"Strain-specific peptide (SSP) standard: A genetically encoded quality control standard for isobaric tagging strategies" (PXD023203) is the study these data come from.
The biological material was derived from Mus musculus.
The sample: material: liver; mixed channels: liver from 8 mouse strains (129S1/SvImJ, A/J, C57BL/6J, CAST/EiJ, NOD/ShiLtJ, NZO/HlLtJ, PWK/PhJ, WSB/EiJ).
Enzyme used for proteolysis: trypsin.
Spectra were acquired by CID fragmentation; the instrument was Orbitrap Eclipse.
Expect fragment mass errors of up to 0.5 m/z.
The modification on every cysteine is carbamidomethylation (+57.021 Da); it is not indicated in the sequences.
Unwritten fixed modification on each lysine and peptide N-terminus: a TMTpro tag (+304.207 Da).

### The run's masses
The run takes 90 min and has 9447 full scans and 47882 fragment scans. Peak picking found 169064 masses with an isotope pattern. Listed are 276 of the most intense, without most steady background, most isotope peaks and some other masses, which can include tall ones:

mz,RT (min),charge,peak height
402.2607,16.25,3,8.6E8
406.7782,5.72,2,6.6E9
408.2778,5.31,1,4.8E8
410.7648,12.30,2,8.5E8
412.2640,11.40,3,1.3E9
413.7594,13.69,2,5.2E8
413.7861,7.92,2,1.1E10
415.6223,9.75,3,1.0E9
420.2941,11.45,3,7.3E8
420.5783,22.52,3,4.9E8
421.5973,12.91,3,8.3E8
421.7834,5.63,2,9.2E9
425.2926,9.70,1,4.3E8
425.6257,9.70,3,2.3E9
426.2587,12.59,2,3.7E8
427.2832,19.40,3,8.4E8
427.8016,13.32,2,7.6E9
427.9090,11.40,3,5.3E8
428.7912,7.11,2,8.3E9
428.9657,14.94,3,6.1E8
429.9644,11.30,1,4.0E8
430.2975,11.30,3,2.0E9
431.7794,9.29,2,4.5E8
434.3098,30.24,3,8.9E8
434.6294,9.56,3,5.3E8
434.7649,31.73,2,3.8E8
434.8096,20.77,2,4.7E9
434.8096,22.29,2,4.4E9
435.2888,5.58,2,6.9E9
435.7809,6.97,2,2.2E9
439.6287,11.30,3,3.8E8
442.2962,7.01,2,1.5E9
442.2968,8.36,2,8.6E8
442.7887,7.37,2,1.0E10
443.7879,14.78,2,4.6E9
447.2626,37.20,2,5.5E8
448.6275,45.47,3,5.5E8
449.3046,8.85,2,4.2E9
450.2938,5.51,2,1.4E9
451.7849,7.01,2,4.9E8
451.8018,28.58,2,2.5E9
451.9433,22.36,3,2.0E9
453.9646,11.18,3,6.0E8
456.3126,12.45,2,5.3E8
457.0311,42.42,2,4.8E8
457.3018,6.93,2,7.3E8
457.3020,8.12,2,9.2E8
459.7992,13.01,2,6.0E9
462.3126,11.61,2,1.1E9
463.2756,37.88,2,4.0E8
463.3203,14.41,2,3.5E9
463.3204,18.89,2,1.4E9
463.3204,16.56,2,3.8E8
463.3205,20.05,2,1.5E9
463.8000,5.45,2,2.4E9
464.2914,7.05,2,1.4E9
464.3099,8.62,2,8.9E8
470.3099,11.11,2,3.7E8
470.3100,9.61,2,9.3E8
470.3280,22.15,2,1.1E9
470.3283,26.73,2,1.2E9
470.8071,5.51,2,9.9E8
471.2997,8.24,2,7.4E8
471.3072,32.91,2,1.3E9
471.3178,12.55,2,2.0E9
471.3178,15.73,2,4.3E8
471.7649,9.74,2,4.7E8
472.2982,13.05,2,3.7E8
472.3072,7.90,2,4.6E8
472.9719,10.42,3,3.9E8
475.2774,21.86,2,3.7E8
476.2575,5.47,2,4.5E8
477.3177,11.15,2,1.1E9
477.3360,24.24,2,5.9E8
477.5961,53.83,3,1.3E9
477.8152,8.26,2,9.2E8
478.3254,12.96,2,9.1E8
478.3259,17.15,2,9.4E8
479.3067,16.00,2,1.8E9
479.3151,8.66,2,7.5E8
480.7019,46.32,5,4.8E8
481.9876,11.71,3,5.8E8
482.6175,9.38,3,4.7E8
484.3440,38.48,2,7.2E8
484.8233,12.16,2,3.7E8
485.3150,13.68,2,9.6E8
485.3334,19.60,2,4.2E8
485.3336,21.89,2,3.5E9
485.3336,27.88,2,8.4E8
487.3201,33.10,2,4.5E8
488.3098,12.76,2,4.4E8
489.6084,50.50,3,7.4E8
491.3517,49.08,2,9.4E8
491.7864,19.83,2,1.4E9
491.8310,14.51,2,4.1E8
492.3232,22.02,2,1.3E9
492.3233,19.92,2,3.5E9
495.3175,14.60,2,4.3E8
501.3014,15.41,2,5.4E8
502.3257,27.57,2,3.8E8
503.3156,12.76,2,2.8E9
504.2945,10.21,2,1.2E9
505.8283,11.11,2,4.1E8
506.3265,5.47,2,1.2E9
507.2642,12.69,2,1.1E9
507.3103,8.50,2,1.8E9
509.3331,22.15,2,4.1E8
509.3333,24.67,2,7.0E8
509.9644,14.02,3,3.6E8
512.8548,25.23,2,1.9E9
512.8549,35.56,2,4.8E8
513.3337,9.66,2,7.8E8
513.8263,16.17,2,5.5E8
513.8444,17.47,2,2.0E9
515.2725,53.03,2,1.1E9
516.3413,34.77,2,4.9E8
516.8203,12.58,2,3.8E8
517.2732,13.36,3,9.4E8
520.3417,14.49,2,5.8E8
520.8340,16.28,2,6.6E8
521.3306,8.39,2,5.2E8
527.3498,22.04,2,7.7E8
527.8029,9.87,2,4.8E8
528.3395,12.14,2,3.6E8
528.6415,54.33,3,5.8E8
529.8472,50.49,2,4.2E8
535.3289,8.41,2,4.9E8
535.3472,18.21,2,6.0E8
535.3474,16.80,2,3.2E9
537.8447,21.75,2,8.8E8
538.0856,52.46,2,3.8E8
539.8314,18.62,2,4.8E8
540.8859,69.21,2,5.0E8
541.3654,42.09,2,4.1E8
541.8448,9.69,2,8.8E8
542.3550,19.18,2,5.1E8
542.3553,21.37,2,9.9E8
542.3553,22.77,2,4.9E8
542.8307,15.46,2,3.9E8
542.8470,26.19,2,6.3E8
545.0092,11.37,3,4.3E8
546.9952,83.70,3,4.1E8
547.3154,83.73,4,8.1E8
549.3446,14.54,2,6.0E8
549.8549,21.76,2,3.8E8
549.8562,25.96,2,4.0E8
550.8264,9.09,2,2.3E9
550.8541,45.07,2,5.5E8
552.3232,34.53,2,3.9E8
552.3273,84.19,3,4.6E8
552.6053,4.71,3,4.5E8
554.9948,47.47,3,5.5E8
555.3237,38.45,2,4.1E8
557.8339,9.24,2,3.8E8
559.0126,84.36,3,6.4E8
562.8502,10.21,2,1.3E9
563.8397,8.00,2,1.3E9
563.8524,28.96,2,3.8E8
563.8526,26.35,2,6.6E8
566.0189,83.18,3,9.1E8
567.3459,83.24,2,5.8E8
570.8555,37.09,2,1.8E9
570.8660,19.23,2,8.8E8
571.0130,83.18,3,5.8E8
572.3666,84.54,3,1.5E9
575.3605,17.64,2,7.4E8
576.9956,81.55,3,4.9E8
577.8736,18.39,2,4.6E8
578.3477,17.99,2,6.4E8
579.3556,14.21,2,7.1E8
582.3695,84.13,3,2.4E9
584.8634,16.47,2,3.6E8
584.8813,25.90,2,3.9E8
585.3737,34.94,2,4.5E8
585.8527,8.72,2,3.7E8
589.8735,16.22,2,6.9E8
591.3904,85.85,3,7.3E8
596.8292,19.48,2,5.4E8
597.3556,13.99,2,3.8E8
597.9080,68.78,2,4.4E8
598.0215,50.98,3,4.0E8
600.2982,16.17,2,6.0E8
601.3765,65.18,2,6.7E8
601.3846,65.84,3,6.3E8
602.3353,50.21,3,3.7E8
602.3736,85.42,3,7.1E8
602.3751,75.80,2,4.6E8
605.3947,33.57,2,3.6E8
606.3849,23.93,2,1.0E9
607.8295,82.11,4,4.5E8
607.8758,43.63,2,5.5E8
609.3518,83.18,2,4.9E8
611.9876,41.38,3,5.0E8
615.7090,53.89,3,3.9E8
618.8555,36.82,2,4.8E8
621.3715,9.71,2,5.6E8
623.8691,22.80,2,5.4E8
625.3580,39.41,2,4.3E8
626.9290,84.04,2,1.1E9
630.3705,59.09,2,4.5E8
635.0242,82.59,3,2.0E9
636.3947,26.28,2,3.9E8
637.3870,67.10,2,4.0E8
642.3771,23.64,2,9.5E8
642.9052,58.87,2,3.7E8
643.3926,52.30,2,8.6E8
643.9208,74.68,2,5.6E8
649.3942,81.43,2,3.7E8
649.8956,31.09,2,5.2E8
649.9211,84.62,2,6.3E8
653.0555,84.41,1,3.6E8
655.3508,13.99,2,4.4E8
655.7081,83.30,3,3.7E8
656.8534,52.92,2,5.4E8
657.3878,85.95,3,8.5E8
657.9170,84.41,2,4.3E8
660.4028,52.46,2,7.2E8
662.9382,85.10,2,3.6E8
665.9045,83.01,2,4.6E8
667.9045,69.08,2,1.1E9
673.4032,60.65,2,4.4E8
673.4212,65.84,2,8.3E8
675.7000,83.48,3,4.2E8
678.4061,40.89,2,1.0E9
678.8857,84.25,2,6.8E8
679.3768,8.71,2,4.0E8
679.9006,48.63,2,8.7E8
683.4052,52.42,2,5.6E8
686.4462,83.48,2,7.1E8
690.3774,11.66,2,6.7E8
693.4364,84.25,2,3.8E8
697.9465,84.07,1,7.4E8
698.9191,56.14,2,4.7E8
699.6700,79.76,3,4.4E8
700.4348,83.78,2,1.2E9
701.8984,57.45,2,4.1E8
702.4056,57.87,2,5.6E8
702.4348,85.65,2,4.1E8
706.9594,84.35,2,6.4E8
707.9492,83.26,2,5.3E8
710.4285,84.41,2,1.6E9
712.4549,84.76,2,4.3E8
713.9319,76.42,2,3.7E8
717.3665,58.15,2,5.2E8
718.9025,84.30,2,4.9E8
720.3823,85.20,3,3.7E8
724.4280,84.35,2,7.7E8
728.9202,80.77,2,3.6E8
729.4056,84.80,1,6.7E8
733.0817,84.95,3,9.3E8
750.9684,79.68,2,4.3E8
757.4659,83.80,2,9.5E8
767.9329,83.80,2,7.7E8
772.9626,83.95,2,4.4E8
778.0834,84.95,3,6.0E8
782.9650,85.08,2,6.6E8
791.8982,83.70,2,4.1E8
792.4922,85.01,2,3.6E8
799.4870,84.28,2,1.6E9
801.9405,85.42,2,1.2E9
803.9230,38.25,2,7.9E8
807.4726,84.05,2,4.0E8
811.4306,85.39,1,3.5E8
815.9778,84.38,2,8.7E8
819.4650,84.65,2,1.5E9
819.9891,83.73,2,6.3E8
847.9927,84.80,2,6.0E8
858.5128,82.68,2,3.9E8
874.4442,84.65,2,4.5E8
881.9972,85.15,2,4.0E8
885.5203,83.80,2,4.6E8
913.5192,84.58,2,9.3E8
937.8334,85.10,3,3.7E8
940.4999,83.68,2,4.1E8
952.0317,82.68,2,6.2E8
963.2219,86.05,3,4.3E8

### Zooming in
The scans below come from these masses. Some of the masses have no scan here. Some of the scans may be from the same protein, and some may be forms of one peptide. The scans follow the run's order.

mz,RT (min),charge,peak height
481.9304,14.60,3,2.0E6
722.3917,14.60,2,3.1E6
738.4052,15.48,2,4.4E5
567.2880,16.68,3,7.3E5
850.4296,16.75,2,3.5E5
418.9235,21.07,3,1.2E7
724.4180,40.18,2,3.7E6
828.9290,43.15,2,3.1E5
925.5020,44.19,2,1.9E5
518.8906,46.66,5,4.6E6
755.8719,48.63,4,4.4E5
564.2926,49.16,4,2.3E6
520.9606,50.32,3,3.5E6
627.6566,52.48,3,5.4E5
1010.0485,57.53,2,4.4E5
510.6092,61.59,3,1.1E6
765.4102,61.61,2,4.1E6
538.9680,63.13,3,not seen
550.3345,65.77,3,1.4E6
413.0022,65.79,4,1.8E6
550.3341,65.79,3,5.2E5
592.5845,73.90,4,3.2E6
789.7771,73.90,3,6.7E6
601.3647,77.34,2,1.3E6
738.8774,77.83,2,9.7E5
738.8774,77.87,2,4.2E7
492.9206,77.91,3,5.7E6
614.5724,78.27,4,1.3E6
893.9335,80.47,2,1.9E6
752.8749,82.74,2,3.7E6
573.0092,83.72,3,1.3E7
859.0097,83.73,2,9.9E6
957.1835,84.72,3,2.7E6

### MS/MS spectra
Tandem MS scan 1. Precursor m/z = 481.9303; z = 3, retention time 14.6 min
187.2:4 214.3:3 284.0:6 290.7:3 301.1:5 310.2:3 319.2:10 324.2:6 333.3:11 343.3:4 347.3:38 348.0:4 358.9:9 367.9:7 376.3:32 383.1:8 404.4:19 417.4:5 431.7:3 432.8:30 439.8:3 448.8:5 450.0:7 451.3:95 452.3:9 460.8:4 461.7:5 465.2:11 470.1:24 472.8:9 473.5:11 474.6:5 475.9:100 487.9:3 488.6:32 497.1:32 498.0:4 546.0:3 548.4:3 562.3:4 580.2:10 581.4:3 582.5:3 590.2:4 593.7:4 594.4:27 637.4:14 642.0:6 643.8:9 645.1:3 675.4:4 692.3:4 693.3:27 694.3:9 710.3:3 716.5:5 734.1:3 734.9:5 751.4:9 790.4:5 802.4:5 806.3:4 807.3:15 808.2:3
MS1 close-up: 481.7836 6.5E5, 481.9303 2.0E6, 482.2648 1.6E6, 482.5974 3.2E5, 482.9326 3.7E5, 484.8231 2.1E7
Explained peaks:
451.3 → y1
580.2 → y2
637.4 → y3
319.2 → y3^2
751.4 → y4
376.3 → y4^2
465.2 → b1
693.3 → b3
347.3 → b3^2
807.3 → b4
404.4 → b4^2
432.8 → b5^2
497.1 → b6^2
562.3 → y2-H2O
475.9 → precursor-H2O^3
452.3 → y1 M+1
581.4 → y2 M+1
694.3 → b3 M+1
808.2 → b4 M+1
First choice: CEVNGEK
Estimated probability: 99%

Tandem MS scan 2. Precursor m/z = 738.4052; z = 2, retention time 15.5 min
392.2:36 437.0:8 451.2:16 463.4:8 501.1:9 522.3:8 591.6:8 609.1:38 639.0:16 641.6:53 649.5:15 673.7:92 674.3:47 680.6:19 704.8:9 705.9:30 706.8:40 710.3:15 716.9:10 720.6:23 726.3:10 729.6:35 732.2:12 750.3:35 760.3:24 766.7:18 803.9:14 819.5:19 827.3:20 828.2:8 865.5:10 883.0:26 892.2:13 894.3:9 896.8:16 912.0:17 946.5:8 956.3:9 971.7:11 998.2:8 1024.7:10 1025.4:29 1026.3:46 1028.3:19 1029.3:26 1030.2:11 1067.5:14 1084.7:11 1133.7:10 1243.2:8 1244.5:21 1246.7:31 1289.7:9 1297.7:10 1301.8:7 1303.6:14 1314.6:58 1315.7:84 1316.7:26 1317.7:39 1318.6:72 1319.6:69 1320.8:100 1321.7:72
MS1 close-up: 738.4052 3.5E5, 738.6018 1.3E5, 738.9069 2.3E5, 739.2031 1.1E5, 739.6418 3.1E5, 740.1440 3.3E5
Explained peaks:
451.2 → y1
726.3 → y4
827.3 → y5
956.3 → y6
1084.7 → y7
392.2 → b1
649.5 → b3
750.3 → b4
894.3 → b6
1025.4 → b7
1067.5 → y7-NH3
732.2 → b4-H2O
819.5 → b5-H2O
729.6 → precursor-H2O^2
828.2 → y5 M+1
First choice: SQETSGMK
Estimated probability: 90%

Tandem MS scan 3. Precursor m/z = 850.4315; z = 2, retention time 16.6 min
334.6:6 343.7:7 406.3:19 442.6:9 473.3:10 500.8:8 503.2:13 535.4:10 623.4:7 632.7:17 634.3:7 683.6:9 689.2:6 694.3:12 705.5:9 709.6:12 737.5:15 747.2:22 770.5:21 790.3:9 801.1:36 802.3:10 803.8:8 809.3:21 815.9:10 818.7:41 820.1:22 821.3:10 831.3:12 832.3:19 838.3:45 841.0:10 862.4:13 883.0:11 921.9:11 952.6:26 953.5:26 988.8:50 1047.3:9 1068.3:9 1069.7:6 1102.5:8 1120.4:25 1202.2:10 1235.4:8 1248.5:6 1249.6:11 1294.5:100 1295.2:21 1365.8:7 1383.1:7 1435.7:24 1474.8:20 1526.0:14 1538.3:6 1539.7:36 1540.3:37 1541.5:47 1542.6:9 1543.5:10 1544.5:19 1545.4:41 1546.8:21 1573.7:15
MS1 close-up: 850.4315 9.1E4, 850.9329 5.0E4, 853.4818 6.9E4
Explained peaks:
709.6 → y3
838.3 → y4
953.5 → y5
1068.3 → y6
1294.5 → y8
406.3 → b1
503.2 → b2
747.2 → b4
862.4 → b5
1120.4 → b7
1249.6 → b8
1102.5 → b7-H2O
First choice: TPEDDEEEK
Estimated probability: 99%

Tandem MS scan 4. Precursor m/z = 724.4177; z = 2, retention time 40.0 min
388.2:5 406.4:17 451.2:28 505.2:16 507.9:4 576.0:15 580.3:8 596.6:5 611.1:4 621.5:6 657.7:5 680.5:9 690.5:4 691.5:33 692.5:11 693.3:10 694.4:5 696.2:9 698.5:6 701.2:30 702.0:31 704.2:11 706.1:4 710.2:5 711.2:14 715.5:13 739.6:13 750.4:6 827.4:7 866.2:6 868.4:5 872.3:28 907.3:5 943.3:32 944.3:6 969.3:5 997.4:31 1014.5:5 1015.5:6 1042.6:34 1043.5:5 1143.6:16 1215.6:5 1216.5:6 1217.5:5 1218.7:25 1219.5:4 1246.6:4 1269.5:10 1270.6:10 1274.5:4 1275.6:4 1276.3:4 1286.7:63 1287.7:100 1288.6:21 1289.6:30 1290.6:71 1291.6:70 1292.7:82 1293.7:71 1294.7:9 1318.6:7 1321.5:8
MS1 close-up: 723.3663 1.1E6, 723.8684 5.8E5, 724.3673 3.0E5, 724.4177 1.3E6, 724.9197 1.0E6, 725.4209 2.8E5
Explained peaks:
451.2 → y1
580.3 → y2
872.3 → y4
943.3 → y5
1042.6 → y6
406.4 → b1
505.2 → b2
576.0 → b3
868.4 → b5
997.4 → b6
715.5 → precursor-H2O^2
944.3 → y5 M+1
1043.5 → y6 M+1
First choice: TVAYT(fo)EK
Estimated probability: 90%

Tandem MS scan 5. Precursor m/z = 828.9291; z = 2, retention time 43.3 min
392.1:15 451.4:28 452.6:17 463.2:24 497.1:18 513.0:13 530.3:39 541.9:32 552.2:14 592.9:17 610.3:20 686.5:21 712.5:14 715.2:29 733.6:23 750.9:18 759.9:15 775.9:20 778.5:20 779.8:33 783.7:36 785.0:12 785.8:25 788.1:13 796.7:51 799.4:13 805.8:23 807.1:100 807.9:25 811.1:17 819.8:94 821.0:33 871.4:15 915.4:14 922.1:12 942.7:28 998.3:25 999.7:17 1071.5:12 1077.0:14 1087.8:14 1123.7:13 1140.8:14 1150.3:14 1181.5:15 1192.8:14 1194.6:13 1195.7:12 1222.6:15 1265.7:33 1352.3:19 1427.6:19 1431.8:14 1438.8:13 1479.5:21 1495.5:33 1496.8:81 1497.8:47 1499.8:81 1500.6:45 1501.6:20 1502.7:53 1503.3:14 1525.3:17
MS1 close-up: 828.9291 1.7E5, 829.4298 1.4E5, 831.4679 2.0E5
Explained peaks:
530.3 → y4
1194.6 → y10
1265.7 → y11
392.1 → b1
463.2 → b2
610.3 → b3
819.8 → precursor-H2O^2
1195.7 → y10 M+1
First choice: SAFTDTAEQNIR
Estimated probability: 25%

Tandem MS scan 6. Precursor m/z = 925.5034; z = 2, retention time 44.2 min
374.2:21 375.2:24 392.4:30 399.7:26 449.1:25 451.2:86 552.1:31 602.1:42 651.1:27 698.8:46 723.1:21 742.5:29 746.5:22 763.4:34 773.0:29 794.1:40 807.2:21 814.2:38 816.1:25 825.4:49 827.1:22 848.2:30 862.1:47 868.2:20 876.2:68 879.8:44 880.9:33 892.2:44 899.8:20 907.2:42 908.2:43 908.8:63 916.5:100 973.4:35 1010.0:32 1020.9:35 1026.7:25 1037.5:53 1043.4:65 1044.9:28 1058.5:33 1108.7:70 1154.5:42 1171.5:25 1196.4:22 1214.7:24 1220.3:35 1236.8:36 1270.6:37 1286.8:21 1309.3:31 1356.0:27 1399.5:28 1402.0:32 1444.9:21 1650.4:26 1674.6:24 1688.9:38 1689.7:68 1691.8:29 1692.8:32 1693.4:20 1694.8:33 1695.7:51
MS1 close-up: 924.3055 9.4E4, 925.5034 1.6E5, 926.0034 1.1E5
Explained peaks:
451.2 → y1
742.5 → y3
1043.4 → y6
1171.5 → y7
1270.6 → y8
392.4 → b1
449.1 → b2
807.2 → b5
1037.5 → b7
1399.5 → b10
552.1 → a3
916.5 → precursor-H2O^2
First choice: SGMVQTEAQYK
Estimated probability: 99%

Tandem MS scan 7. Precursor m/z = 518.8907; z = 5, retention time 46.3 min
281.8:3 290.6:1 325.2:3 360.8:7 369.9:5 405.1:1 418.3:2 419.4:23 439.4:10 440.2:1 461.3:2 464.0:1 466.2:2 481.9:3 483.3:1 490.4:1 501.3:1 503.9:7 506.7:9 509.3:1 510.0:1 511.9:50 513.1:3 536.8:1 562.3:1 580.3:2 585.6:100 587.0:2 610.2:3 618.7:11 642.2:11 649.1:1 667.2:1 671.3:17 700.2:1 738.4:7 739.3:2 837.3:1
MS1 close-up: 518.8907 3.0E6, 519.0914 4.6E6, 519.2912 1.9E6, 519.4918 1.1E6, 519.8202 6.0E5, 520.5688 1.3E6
Explained peaks: no ion series assigned
First choice: no peptide assigned

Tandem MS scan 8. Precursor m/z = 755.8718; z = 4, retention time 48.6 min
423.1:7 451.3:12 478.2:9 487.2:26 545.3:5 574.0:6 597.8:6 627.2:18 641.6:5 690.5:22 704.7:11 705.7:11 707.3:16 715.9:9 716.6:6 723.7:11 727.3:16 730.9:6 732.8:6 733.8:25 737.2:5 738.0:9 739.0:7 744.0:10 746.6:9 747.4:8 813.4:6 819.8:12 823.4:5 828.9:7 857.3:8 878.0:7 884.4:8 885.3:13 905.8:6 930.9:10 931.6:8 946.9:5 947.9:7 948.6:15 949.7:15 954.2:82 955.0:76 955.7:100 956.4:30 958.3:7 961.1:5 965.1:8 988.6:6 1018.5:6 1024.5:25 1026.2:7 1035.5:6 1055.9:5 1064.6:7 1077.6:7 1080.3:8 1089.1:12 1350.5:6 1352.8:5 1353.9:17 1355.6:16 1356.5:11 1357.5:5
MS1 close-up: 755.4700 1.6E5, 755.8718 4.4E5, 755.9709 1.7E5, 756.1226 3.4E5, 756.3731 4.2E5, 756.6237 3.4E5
Explained peaks: no ion series assigned
First choice: none found

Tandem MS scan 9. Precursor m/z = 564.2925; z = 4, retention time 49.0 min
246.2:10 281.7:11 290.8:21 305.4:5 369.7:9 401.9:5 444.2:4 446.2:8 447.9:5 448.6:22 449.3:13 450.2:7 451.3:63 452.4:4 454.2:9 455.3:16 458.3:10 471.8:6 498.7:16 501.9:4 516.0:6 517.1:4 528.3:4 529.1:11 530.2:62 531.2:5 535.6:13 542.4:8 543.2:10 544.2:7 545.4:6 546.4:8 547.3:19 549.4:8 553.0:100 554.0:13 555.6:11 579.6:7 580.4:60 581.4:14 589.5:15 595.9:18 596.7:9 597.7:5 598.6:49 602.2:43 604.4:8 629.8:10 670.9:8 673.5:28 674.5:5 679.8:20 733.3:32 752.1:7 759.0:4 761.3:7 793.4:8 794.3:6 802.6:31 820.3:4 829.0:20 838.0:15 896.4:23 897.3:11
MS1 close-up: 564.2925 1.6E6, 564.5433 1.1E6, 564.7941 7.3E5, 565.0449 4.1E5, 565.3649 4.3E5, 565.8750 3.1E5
Explained peaks:
451.3 → y1
580.4 → y2
290.8 → y2^2
369.7 → y4^2
455.3 → y6^2
498.7 → y7^2
598.6 → y9^2
679.8 → y10^2
761.3 → y11^2
604.4 → b3
733.3 → b4
896.4 → b5
530.2 → b6^2
629.8 → b8^2
673.5 → b9^2
759.0 → b11^2
802.6 → b12^2
838.0 → b13^2
589.5 → y9-H2O^2
829.0 → b13-H2O^2
452.4 → y1 M+1
581.4 → y2 M+1
897.3 → b5 M+1
First choice: EVAEYYAQSGNSAEK
Estimated probability: 99%

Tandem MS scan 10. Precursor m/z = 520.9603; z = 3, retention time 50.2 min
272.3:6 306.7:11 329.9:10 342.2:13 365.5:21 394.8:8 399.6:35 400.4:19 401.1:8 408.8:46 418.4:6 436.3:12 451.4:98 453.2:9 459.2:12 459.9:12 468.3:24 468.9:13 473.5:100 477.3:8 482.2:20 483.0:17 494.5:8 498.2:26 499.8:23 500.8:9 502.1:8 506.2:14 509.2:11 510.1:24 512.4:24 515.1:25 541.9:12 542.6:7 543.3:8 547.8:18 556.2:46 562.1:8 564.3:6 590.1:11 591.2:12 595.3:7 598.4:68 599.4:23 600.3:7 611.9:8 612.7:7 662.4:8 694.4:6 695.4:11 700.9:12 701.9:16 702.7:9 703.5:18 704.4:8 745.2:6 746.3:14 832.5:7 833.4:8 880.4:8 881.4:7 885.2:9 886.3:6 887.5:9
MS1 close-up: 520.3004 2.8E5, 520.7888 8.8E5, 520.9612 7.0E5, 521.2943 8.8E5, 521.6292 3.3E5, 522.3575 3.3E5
Explained peaks:
451.4 → y1
598.4 → y2
832.5 → y4
510.1 → y6^2
543.3 → b2
272.3 → b2^2
329.9 → b3^2
365.5 → b4^2
408.8 → b5^2
482.2 → b6^2
556.2 → b7^2
399.6 → b5-H2O^2
473.5 → b6-H2O^2
599.4 → y2 M+1
First choice: THS(fo)ASFFK
Estimated probability: 60%
Close rivals: T(fo)HSASFFK (prob. 25%)

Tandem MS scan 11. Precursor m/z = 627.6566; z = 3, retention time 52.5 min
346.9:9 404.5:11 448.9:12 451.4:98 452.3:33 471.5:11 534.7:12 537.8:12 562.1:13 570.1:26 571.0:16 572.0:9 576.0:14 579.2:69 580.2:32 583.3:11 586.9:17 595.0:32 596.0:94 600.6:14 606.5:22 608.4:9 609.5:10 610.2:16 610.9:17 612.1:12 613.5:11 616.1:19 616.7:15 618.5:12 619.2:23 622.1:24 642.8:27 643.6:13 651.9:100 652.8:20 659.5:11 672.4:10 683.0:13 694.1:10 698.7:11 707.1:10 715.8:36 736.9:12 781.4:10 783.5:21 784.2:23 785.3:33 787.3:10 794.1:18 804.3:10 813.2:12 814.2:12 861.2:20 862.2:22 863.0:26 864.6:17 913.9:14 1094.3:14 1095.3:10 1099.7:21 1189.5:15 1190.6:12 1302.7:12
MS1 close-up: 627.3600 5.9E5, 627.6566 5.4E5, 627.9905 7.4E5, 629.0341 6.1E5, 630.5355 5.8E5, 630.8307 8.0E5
Explained peaks:
451.4 → y1
579.2 → y2
346.9 → y3^2
534.7 → y6^2
583.3 → b2
813.2 → b4
537.8 → b6^2
1189.5 → b7
595.0 → b7^2
1302.7 → b8
651.9 → b8^2
715.8 → b9^2
452.3 → y1 M+1
580.2 → y2 M+1
1190.6 → b7 M+1
First choice: DYTEM(ox)NDLQK
Estimated probability: 99%

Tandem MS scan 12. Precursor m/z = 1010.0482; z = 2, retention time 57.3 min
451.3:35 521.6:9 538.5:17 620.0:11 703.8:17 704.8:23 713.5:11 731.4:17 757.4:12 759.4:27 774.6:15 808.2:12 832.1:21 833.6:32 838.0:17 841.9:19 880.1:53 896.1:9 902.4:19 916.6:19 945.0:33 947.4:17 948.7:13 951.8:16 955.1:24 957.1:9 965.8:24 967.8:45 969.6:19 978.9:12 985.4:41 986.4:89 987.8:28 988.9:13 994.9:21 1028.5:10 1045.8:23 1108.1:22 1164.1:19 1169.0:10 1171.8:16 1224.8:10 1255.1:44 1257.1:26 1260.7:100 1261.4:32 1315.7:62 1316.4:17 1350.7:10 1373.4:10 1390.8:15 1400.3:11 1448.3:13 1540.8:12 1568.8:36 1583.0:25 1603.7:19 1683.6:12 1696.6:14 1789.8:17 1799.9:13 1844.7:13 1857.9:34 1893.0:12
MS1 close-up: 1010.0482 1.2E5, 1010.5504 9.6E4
Explained peaks:
451.3 → y1
833.6 → y5
1260.7 → y9
759.4 → b4
985.4 → b6
1315.7 → b9
1568.8 → b12
731.4 → a4
First choice: S(fo)EPIPESNEGPVK
Estimated probability: 75%

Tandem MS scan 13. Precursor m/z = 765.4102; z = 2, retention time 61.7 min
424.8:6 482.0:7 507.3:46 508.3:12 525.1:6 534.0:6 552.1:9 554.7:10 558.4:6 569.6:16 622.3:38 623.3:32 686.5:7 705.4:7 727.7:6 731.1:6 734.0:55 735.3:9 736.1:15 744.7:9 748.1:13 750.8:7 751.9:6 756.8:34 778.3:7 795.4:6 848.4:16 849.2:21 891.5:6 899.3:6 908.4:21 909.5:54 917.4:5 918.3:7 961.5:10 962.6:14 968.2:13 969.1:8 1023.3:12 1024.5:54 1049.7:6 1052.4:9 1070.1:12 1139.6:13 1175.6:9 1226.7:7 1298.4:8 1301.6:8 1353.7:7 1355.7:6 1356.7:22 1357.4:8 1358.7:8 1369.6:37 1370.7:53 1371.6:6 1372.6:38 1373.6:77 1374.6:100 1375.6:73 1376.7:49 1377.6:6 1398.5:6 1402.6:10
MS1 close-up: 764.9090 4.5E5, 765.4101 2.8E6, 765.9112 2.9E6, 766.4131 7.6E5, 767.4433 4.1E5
Explained peaks:
482.0 → y4
795.4 → y7
908.4 → y8
1023.3 → y9
507.3 → b2
622.3 → b3
735.3 → b4
848.4 → b5
961.5 → b6
1355.7 → b10
552.1 → y5-NH3
778.3 → y7-NH3
891.5 → y8-NH3
756.8 → precursor-H2O^2
508.3 → b2 M+1
First choice: SDDIILSSGYR
Estimated probability: 99%

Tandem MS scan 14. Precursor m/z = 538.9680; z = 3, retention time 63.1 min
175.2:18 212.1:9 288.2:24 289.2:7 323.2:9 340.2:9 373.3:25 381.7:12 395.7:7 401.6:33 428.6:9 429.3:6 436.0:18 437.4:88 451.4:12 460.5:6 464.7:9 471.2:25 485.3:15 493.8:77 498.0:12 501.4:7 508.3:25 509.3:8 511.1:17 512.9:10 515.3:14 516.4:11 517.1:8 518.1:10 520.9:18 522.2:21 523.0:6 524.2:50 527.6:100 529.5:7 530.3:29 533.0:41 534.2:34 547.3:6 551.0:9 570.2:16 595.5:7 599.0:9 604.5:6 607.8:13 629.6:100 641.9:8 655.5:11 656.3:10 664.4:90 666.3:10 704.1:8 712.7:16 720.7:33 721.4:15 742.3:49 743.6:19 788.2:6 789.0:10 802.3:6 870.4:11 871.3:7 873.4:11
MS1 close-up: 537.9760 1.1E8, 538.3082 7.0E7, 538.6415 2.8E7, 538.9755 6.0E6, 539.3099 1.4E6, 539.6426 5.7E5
Explained peaks:
175.2 → y1
288.2 → y2
401.6 → y3
515.3 → y4
629.6 → y5
742.3 → y6
870.4 → y7
436.0 → y7^2
873.4 → b5
437.4 → b5^2
493.8 → b6^2
551.0 → b7^2
607.8 → b8^2
664.4 → b9^2
720.7 → b10^2
655.5 → b9-H2O^2
599.0 → y10^2 or b8-H2O^2
533.0 → precursor-H2O^3
871.3 → y7 M+1
First choice: NDPNQLNNLIR
Estimated probability: 99%

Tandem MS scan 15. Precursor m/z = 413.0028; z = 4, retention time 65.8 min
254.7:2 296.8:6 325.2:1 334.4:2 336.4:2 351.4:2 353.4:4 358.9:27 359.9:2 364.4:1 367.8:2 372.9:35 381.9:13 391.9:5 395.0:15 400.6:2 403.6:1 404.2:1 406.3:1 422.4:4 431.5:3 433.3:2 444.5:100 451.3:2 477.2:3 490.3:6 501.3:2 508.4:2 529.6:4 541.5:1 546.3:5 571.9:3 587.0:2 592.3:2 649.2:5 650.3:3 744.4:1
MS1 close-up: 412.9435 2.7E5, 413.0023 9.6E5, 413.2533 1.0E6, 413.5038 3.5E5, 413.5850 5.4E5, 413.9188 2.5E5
Explained peaks:
395.0 → y4^2
444.5 → y5^2
529.6 → y7^2
353.4 → y7^3
477.2 → b2
649.2 → b4
381.9 → b5^2
431.5 → b6^2
433.3 → y1-H2O
546.3 → y2-H2O
372.9 → b5-H2O^2
422.4 → b6-H2O^2
650.3 → b4 M+1
First choice: TADGIVSHLK
Estimated probability: 99%

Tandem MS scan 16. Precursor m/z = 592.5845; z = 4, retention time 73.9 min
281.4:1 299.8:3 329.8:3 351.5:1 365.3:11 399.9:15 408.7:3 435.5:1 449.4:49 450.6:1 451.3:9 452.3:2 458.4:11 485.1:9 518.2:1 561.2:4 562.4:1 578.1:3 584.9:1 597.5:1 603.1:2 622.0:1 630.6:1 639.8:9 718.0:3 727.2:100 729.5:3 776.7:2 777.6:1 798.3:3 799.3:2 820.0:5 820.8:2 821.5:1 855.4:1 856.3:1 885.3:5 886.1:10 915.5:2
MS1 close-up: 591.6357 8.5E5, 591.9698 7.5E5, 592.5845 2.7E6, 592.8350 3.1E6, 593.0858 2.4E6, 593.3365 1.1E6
Explained peaks:
451.3 → y1
299.8 → y2^2
485.1 → y9^3
776.7 → y10^2
820.0 → y11^2
603.1 → y13^3
561.2 → b3
729.5 → b5
365.3 → b5^2
915.5 → b7
458.4 → b7^2
718.0 → y9-H2O^2
798.3 → b6-H2O
727.2 → y9^2 or y3
452.3 → y1 M+1
562.4 → b3 M+1
799.3 → b6-H2O M+1
First choice: QAGPASVPLRTEEEFK
Estimated probability: 99%

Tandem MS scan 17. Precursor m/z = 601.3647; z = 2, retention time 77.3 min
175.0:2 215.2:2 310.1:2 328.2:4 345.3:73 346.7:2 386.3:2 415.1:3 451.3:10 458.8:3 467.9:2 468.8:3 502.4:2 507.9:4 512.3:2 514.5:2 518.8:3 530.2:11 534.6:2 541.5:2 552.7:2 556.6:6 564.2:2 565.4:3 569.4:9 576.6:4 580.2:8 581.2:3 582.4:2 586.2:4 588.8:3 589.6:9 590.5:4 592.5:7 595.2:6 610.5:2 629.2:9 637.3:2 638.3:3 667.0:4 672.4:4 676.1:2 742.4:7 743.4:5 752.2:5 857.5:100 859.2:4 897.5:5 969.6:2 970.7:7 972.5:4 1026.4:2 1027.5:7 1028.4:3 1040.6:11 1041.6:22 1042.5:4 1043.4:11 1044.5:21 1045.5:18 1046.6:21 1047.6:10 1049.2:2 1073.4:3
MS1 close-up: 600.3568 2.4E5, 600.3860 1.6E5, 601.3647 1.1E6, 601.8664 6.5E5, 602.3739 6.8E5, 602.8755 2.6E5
Explained peaks:
175.0 → y1
345.3 → y3
672.4 → y6
530.2 → b3
629.2 → b4
742.4 → b5
857.5 → b6
970.7 → b7
1027.5 → b8
512.3 → b3-H2O
502.4 → a3
1028.4 → b8 M+1
First choice: PGAVLDLGR
Estimated probability: 99%

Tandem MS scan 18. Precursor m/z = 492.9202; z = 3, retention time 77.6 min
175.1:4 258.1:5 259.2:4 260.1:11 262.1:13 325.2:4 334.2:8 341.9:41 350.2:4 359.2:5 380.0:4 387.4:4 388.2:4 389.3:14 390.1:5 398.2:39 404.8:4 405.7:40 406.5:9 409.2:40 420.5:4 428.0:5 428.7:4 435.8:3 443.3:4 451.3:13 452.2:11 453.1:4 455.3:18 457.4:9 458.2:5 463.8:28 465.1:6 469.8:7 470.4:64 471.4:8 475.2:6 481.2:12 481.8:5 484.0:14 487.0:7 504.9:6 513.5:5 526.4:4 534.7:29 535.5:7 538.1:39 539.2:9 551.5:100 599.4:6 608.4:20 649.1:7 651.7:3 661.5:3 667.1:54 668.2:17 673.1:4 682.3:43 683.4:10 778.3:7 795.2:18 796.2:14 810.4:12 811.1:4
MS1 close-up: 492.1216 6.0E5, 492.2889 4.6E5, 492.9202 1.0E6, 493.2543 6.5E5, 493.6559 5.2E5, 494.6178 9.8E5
Explained peaks:
175.1 → y1
262.1 → y2
409.2 → y3
538.1 → y4
667.1 → y5
334.2 → y5^2
398.2 → y6^2
463.8 → y7^2
682.3 → b3
341.9 → b3^2
810.4 → b4
405.7 → b4^2
470.4 → b5^2
534.7 → b6^2
608.4 → b7^2
389.3 → y6-H2O^2
539.2 → y4 M+1
668.2 → y5 M+1
683.4 → b3 M+1
First choice: FVMQEEFSR
Estimated probability: 99%

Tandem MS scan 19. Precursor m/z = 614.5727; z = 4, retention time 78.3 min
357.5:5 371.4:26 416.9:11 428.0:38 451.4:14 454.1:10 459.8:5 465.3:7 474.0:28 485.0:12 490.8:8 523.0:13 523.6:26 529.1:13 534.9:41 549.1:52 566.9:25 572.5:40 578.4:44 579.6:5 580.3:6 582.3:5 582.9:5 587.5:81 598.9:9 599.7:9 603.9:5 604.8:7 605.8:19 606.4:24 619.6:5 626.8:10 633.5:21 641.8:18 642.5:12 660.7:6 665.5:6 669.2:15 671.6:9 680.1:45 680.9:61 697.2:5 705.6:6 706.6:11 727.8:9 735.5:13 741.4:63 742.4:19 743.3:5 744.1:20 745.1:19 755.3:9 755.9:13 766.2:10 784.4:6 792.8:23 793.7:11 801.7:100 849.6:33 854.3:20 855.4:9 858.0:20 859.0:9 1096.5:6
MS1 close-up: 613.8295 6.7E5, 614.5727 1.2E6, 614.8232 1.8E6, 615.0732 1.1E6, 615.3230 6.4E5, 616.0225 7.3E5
Explained peaks:
451.4 → y1
580.3 → y2
416.9 → y4^2
474.0 → y5^2
587.5 → y7^2
680.1 → y8^2
454.1 → y8^3
801.7 → y10^2
534.9 → y10^3
858.0 → y11^2
572.5 → y11^3
626.8 → y12^3
465.3 → b1
578.4 → b2
741.4 → b3
854.3 → b4
1096.5 → b6
641.8 → b7^2
755.9 → b9^2
579.6 → b2 M+1
742.4 → b3 M+1
855.4 → b4 M+1
First choice: CIYINQWQVNHDEK
Estimated probability: 99%

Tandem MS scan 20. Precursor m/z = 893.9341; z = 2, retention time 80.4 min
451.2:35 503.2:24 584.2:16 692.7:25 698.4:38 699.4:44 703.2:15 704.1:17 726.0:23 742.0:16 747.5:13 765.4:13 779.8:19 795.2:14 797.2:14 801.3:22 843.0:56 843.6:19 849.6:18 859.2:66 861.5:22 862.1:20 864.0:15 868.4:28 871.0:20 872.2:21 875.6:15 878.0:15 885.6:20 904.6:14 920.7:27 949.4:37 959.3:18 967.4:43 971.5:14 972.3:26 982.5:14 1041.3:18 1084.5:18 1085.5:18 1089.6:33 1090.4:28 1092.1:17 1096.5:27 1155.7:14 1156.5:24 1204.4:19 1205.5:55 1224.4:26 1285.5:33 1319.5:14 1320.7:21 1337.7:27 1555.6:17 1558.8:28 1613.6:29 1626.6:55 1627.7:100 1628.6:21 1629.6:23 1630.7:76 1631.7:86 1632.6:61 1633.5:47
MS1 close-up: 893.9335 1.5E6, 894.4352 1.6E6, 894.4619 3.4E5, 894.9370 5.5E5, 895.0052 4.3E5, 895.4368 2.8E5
Explained peaks: no ion series assigned
First choice: unassigned

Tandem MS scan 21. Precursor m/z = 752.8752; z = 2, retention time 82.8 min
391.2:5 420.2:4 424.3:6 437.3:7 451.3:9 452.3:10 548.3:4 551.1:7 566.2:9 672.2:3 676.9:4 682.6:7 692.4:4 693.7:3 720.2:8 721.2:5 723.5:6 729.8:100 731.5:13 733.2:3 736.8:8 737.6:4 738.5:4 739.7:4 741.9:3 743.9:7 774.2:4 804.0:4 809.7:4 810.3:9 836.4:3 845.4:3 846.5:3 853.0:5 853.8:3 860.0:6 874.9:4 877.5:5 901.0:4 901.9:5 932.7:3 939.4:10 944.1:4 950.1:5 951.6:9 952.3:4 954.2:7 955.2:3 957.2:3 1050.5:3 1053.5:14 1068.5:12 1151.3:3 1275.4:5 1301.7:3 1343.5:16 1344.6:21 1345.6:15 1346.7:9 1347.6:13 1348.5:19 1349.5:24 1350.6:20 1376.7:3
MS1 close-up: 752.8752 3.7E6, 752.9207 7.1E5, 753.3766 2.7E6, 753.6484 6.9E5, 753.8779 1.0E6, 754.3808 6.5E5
Relative to scan 18, this peptide measures about 28.00 Da heavier. The peaks in common include scan 18's b4. Moved by the same mass: that scan's y3 to 437.3, y4 to 566.2.
Explained peaks:
437.3 → y3
566.2 → y4
1053.5 → y8
452.3 → b1
810.3 → b4
939.4 → b5
1068.5 → b6
548.3 → y4-H2O
1050.5 → b6-H2O
424.3 → a1
743.9 → precursor-H2O^2
First choice: FVMQEEFS(fo)R
Estimated probability: 85%

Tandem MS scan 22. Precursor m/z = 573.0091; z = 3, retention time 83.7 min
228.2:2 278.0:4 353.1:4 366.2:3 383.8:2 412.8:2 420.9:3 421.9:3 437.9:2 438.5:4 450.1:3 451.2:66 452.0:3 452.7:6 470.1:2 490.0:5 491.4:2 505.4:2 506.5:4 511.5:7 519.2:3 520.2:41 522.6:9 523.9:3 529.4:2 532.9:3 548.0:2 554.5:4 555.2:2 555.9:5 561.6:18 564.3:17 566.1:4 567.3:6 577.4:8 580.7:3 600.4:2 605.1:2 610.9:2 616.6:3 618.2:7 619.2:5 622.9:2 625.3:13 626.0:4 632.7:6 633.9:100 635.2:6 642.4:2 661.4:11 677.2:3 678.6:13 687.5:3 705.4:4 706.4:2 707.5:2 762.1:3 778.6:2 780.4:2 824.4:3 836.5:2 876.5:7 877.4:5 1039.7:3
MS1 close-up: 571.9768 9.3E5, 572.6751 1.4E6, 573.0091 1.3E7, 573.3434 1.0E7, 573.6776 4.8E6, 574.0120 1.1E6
Explained peaks:
451.2 → y1
564.3 → y2
705.4 → b4
876.5 → b6
520.2 → b7^2
633.9 → b9^2
661.4 → y3-NH3
600.4 → b3-H2O
625.3 → b9-H2O^2 or b9-NH3^2
706.4 → b4 M+1
877.4 → b6 M+1
First choice: LSISGNYNLK
Estimated probability: 99%

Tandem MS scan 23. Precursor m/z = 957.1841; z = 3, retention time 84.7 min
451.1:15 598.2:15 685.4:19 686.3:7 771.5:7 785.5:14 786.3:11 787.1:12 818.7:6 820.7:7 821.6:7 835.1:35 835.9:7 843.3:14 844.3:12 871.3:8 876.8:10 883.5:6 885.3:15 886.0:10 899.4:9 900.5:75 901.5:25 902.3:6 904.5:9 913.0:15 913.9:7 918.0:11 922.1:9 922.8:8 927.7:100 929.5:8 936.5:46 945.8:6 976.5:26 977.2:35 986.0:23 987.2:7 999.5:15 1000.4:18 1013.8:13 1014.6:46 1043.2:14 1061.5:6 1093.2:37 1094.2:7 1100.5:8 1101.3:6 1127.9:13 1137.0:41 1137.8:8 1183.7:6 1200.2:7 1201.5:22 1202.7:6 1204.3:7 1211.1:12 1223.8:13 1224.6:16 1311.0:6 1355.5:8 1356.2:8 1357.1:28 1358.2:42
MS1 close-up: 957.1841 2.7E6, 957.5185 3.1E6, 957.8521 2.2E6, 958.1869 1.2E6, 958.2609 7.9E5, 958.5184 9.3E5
Explained peaks:
451.1 → y1
598.2 → y2
685.4 → y3
843.3 → y5
900.5 → y6
999.5 → y7
1100.5 → y8
1201.5 → y9
918.0 → y15^2
785.5 → b11^2
835.1 → b12^2
885.3 → b13^2
986.0 → b15^2
1013.8 → b16^2
1093.2 → b18^2
1137.0 → b19^2
883.5 → y6-NH3
976.5 → b15-H2O^2
686.3 → y3 M+1
901.5 → y6 M+1
1101.3 → y8 M+1
1202.7 → y9 M+1
First choice: FRPSFPAS(fo)SPYVTTVGGTSFK
Estimated probability: 35%
Close rivals: FRPSFPASS(fo)PYVTTVGGTSFK (prob. 30%); FRPS(fo)FPASSPYVTTVGGTSFK (prob. 20%)

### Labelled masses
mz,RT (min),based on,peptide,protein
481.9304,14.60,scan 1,CEVNGEK,Gpx1
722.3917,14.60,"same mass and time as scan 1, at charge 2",CEVNGEK,Gpx1
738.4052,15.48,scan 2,SQETSGMK,Utrn
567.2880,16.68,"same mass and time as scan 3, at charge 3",TPEDDEEEK,Spg7
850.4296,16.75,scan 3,TPEDDEEEK,Spg7
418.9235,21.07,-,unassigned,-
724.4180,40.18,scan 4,TVAYT(fo)EK,Pdia3
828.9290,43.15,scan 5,SAFTDTAEQNIR (only a guess),"Snx7, if the peptide is right"
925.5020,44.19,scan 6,SGMVQTEAQYK,Ptpn6
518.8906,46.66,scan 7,unassigned,-
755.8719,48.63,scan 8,unassigned,-
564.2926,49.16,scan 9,EVAEYYAQSGNSAEK,Acad11
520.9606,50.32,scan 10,THS(fo)ASFFK (site uncertain),Ddt
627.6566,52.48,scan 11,DYTEM(ox)NDLQK,Gpx1
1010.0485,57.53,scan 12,S(fo)EPIPESNEGPVK (uncertain),"Pdia3, if the peptide is right"
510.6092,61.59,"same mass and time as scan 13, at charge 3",SDDIILSSGYR,Acsm3
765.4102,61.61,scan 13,SDDIILSSGYR,Acsm3
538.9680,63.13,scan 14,NDPNQLNNLIR,Cmah
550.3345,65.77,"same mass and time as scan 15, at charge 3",TADGIVSHLK,Pdia3
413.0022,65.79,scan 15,TADGIVSHLK,Pdia3
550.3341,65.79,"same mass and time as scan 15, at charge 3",TADGIVSHLK,Pdia3
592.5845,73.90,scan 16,QAGPASVPLRTEEEFK,Pdia3
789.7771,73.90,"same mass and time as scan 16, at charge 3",QAGPASVPLRTEEEFK,Pdia3
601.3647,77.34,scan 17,PGAVLDLGR,Cmah
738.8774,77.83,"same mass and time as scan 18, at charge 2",FVMQEEFSR,Pdia3
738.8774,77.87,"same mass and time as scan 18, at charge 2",FVMQEEFSR,Pdia3
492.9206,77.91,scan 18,FVMQEEFSR,Pdia3
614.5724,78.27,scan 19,CIYINQWQVNHDEK,Cyp1a2
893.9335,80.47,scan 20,unassigned,-
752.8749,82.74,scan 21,FVMQEEFS(fo)R,Pdia3
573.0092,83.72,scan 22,LSISGNYNLK,Serpina1d
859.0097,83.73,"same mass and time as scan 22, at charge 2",LSISGNYNLK,Serpina1d
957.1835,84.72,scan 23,FRPSFPAS(fo)SPYVTTVGGTSFK (site uncertain),Tpp1

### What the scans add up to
- Scans 1 and 11: 2 peptides of Glutathione peroxidase 1 (Gpx1, P11352). These scans cover residues 53-62 and 113-119 of its 201 residues.
- Scans 4, 15, 16, 18 and 21: 4 peptides of Protein disulfide-isomerase A3 (Pdia3, P27773). These scans cover residues 120-129, 131-146, 219-225 and 336-344 of its 505 residues. Scan 12 may belong here too.
- Scans 14 and 17: 2 peptides of Cytidine monophosphate-N-acetylneuraminic acid hydroxylase (Cmah, Q61419). These scans cover residues 379-389 and 401-409 of its 577 residues.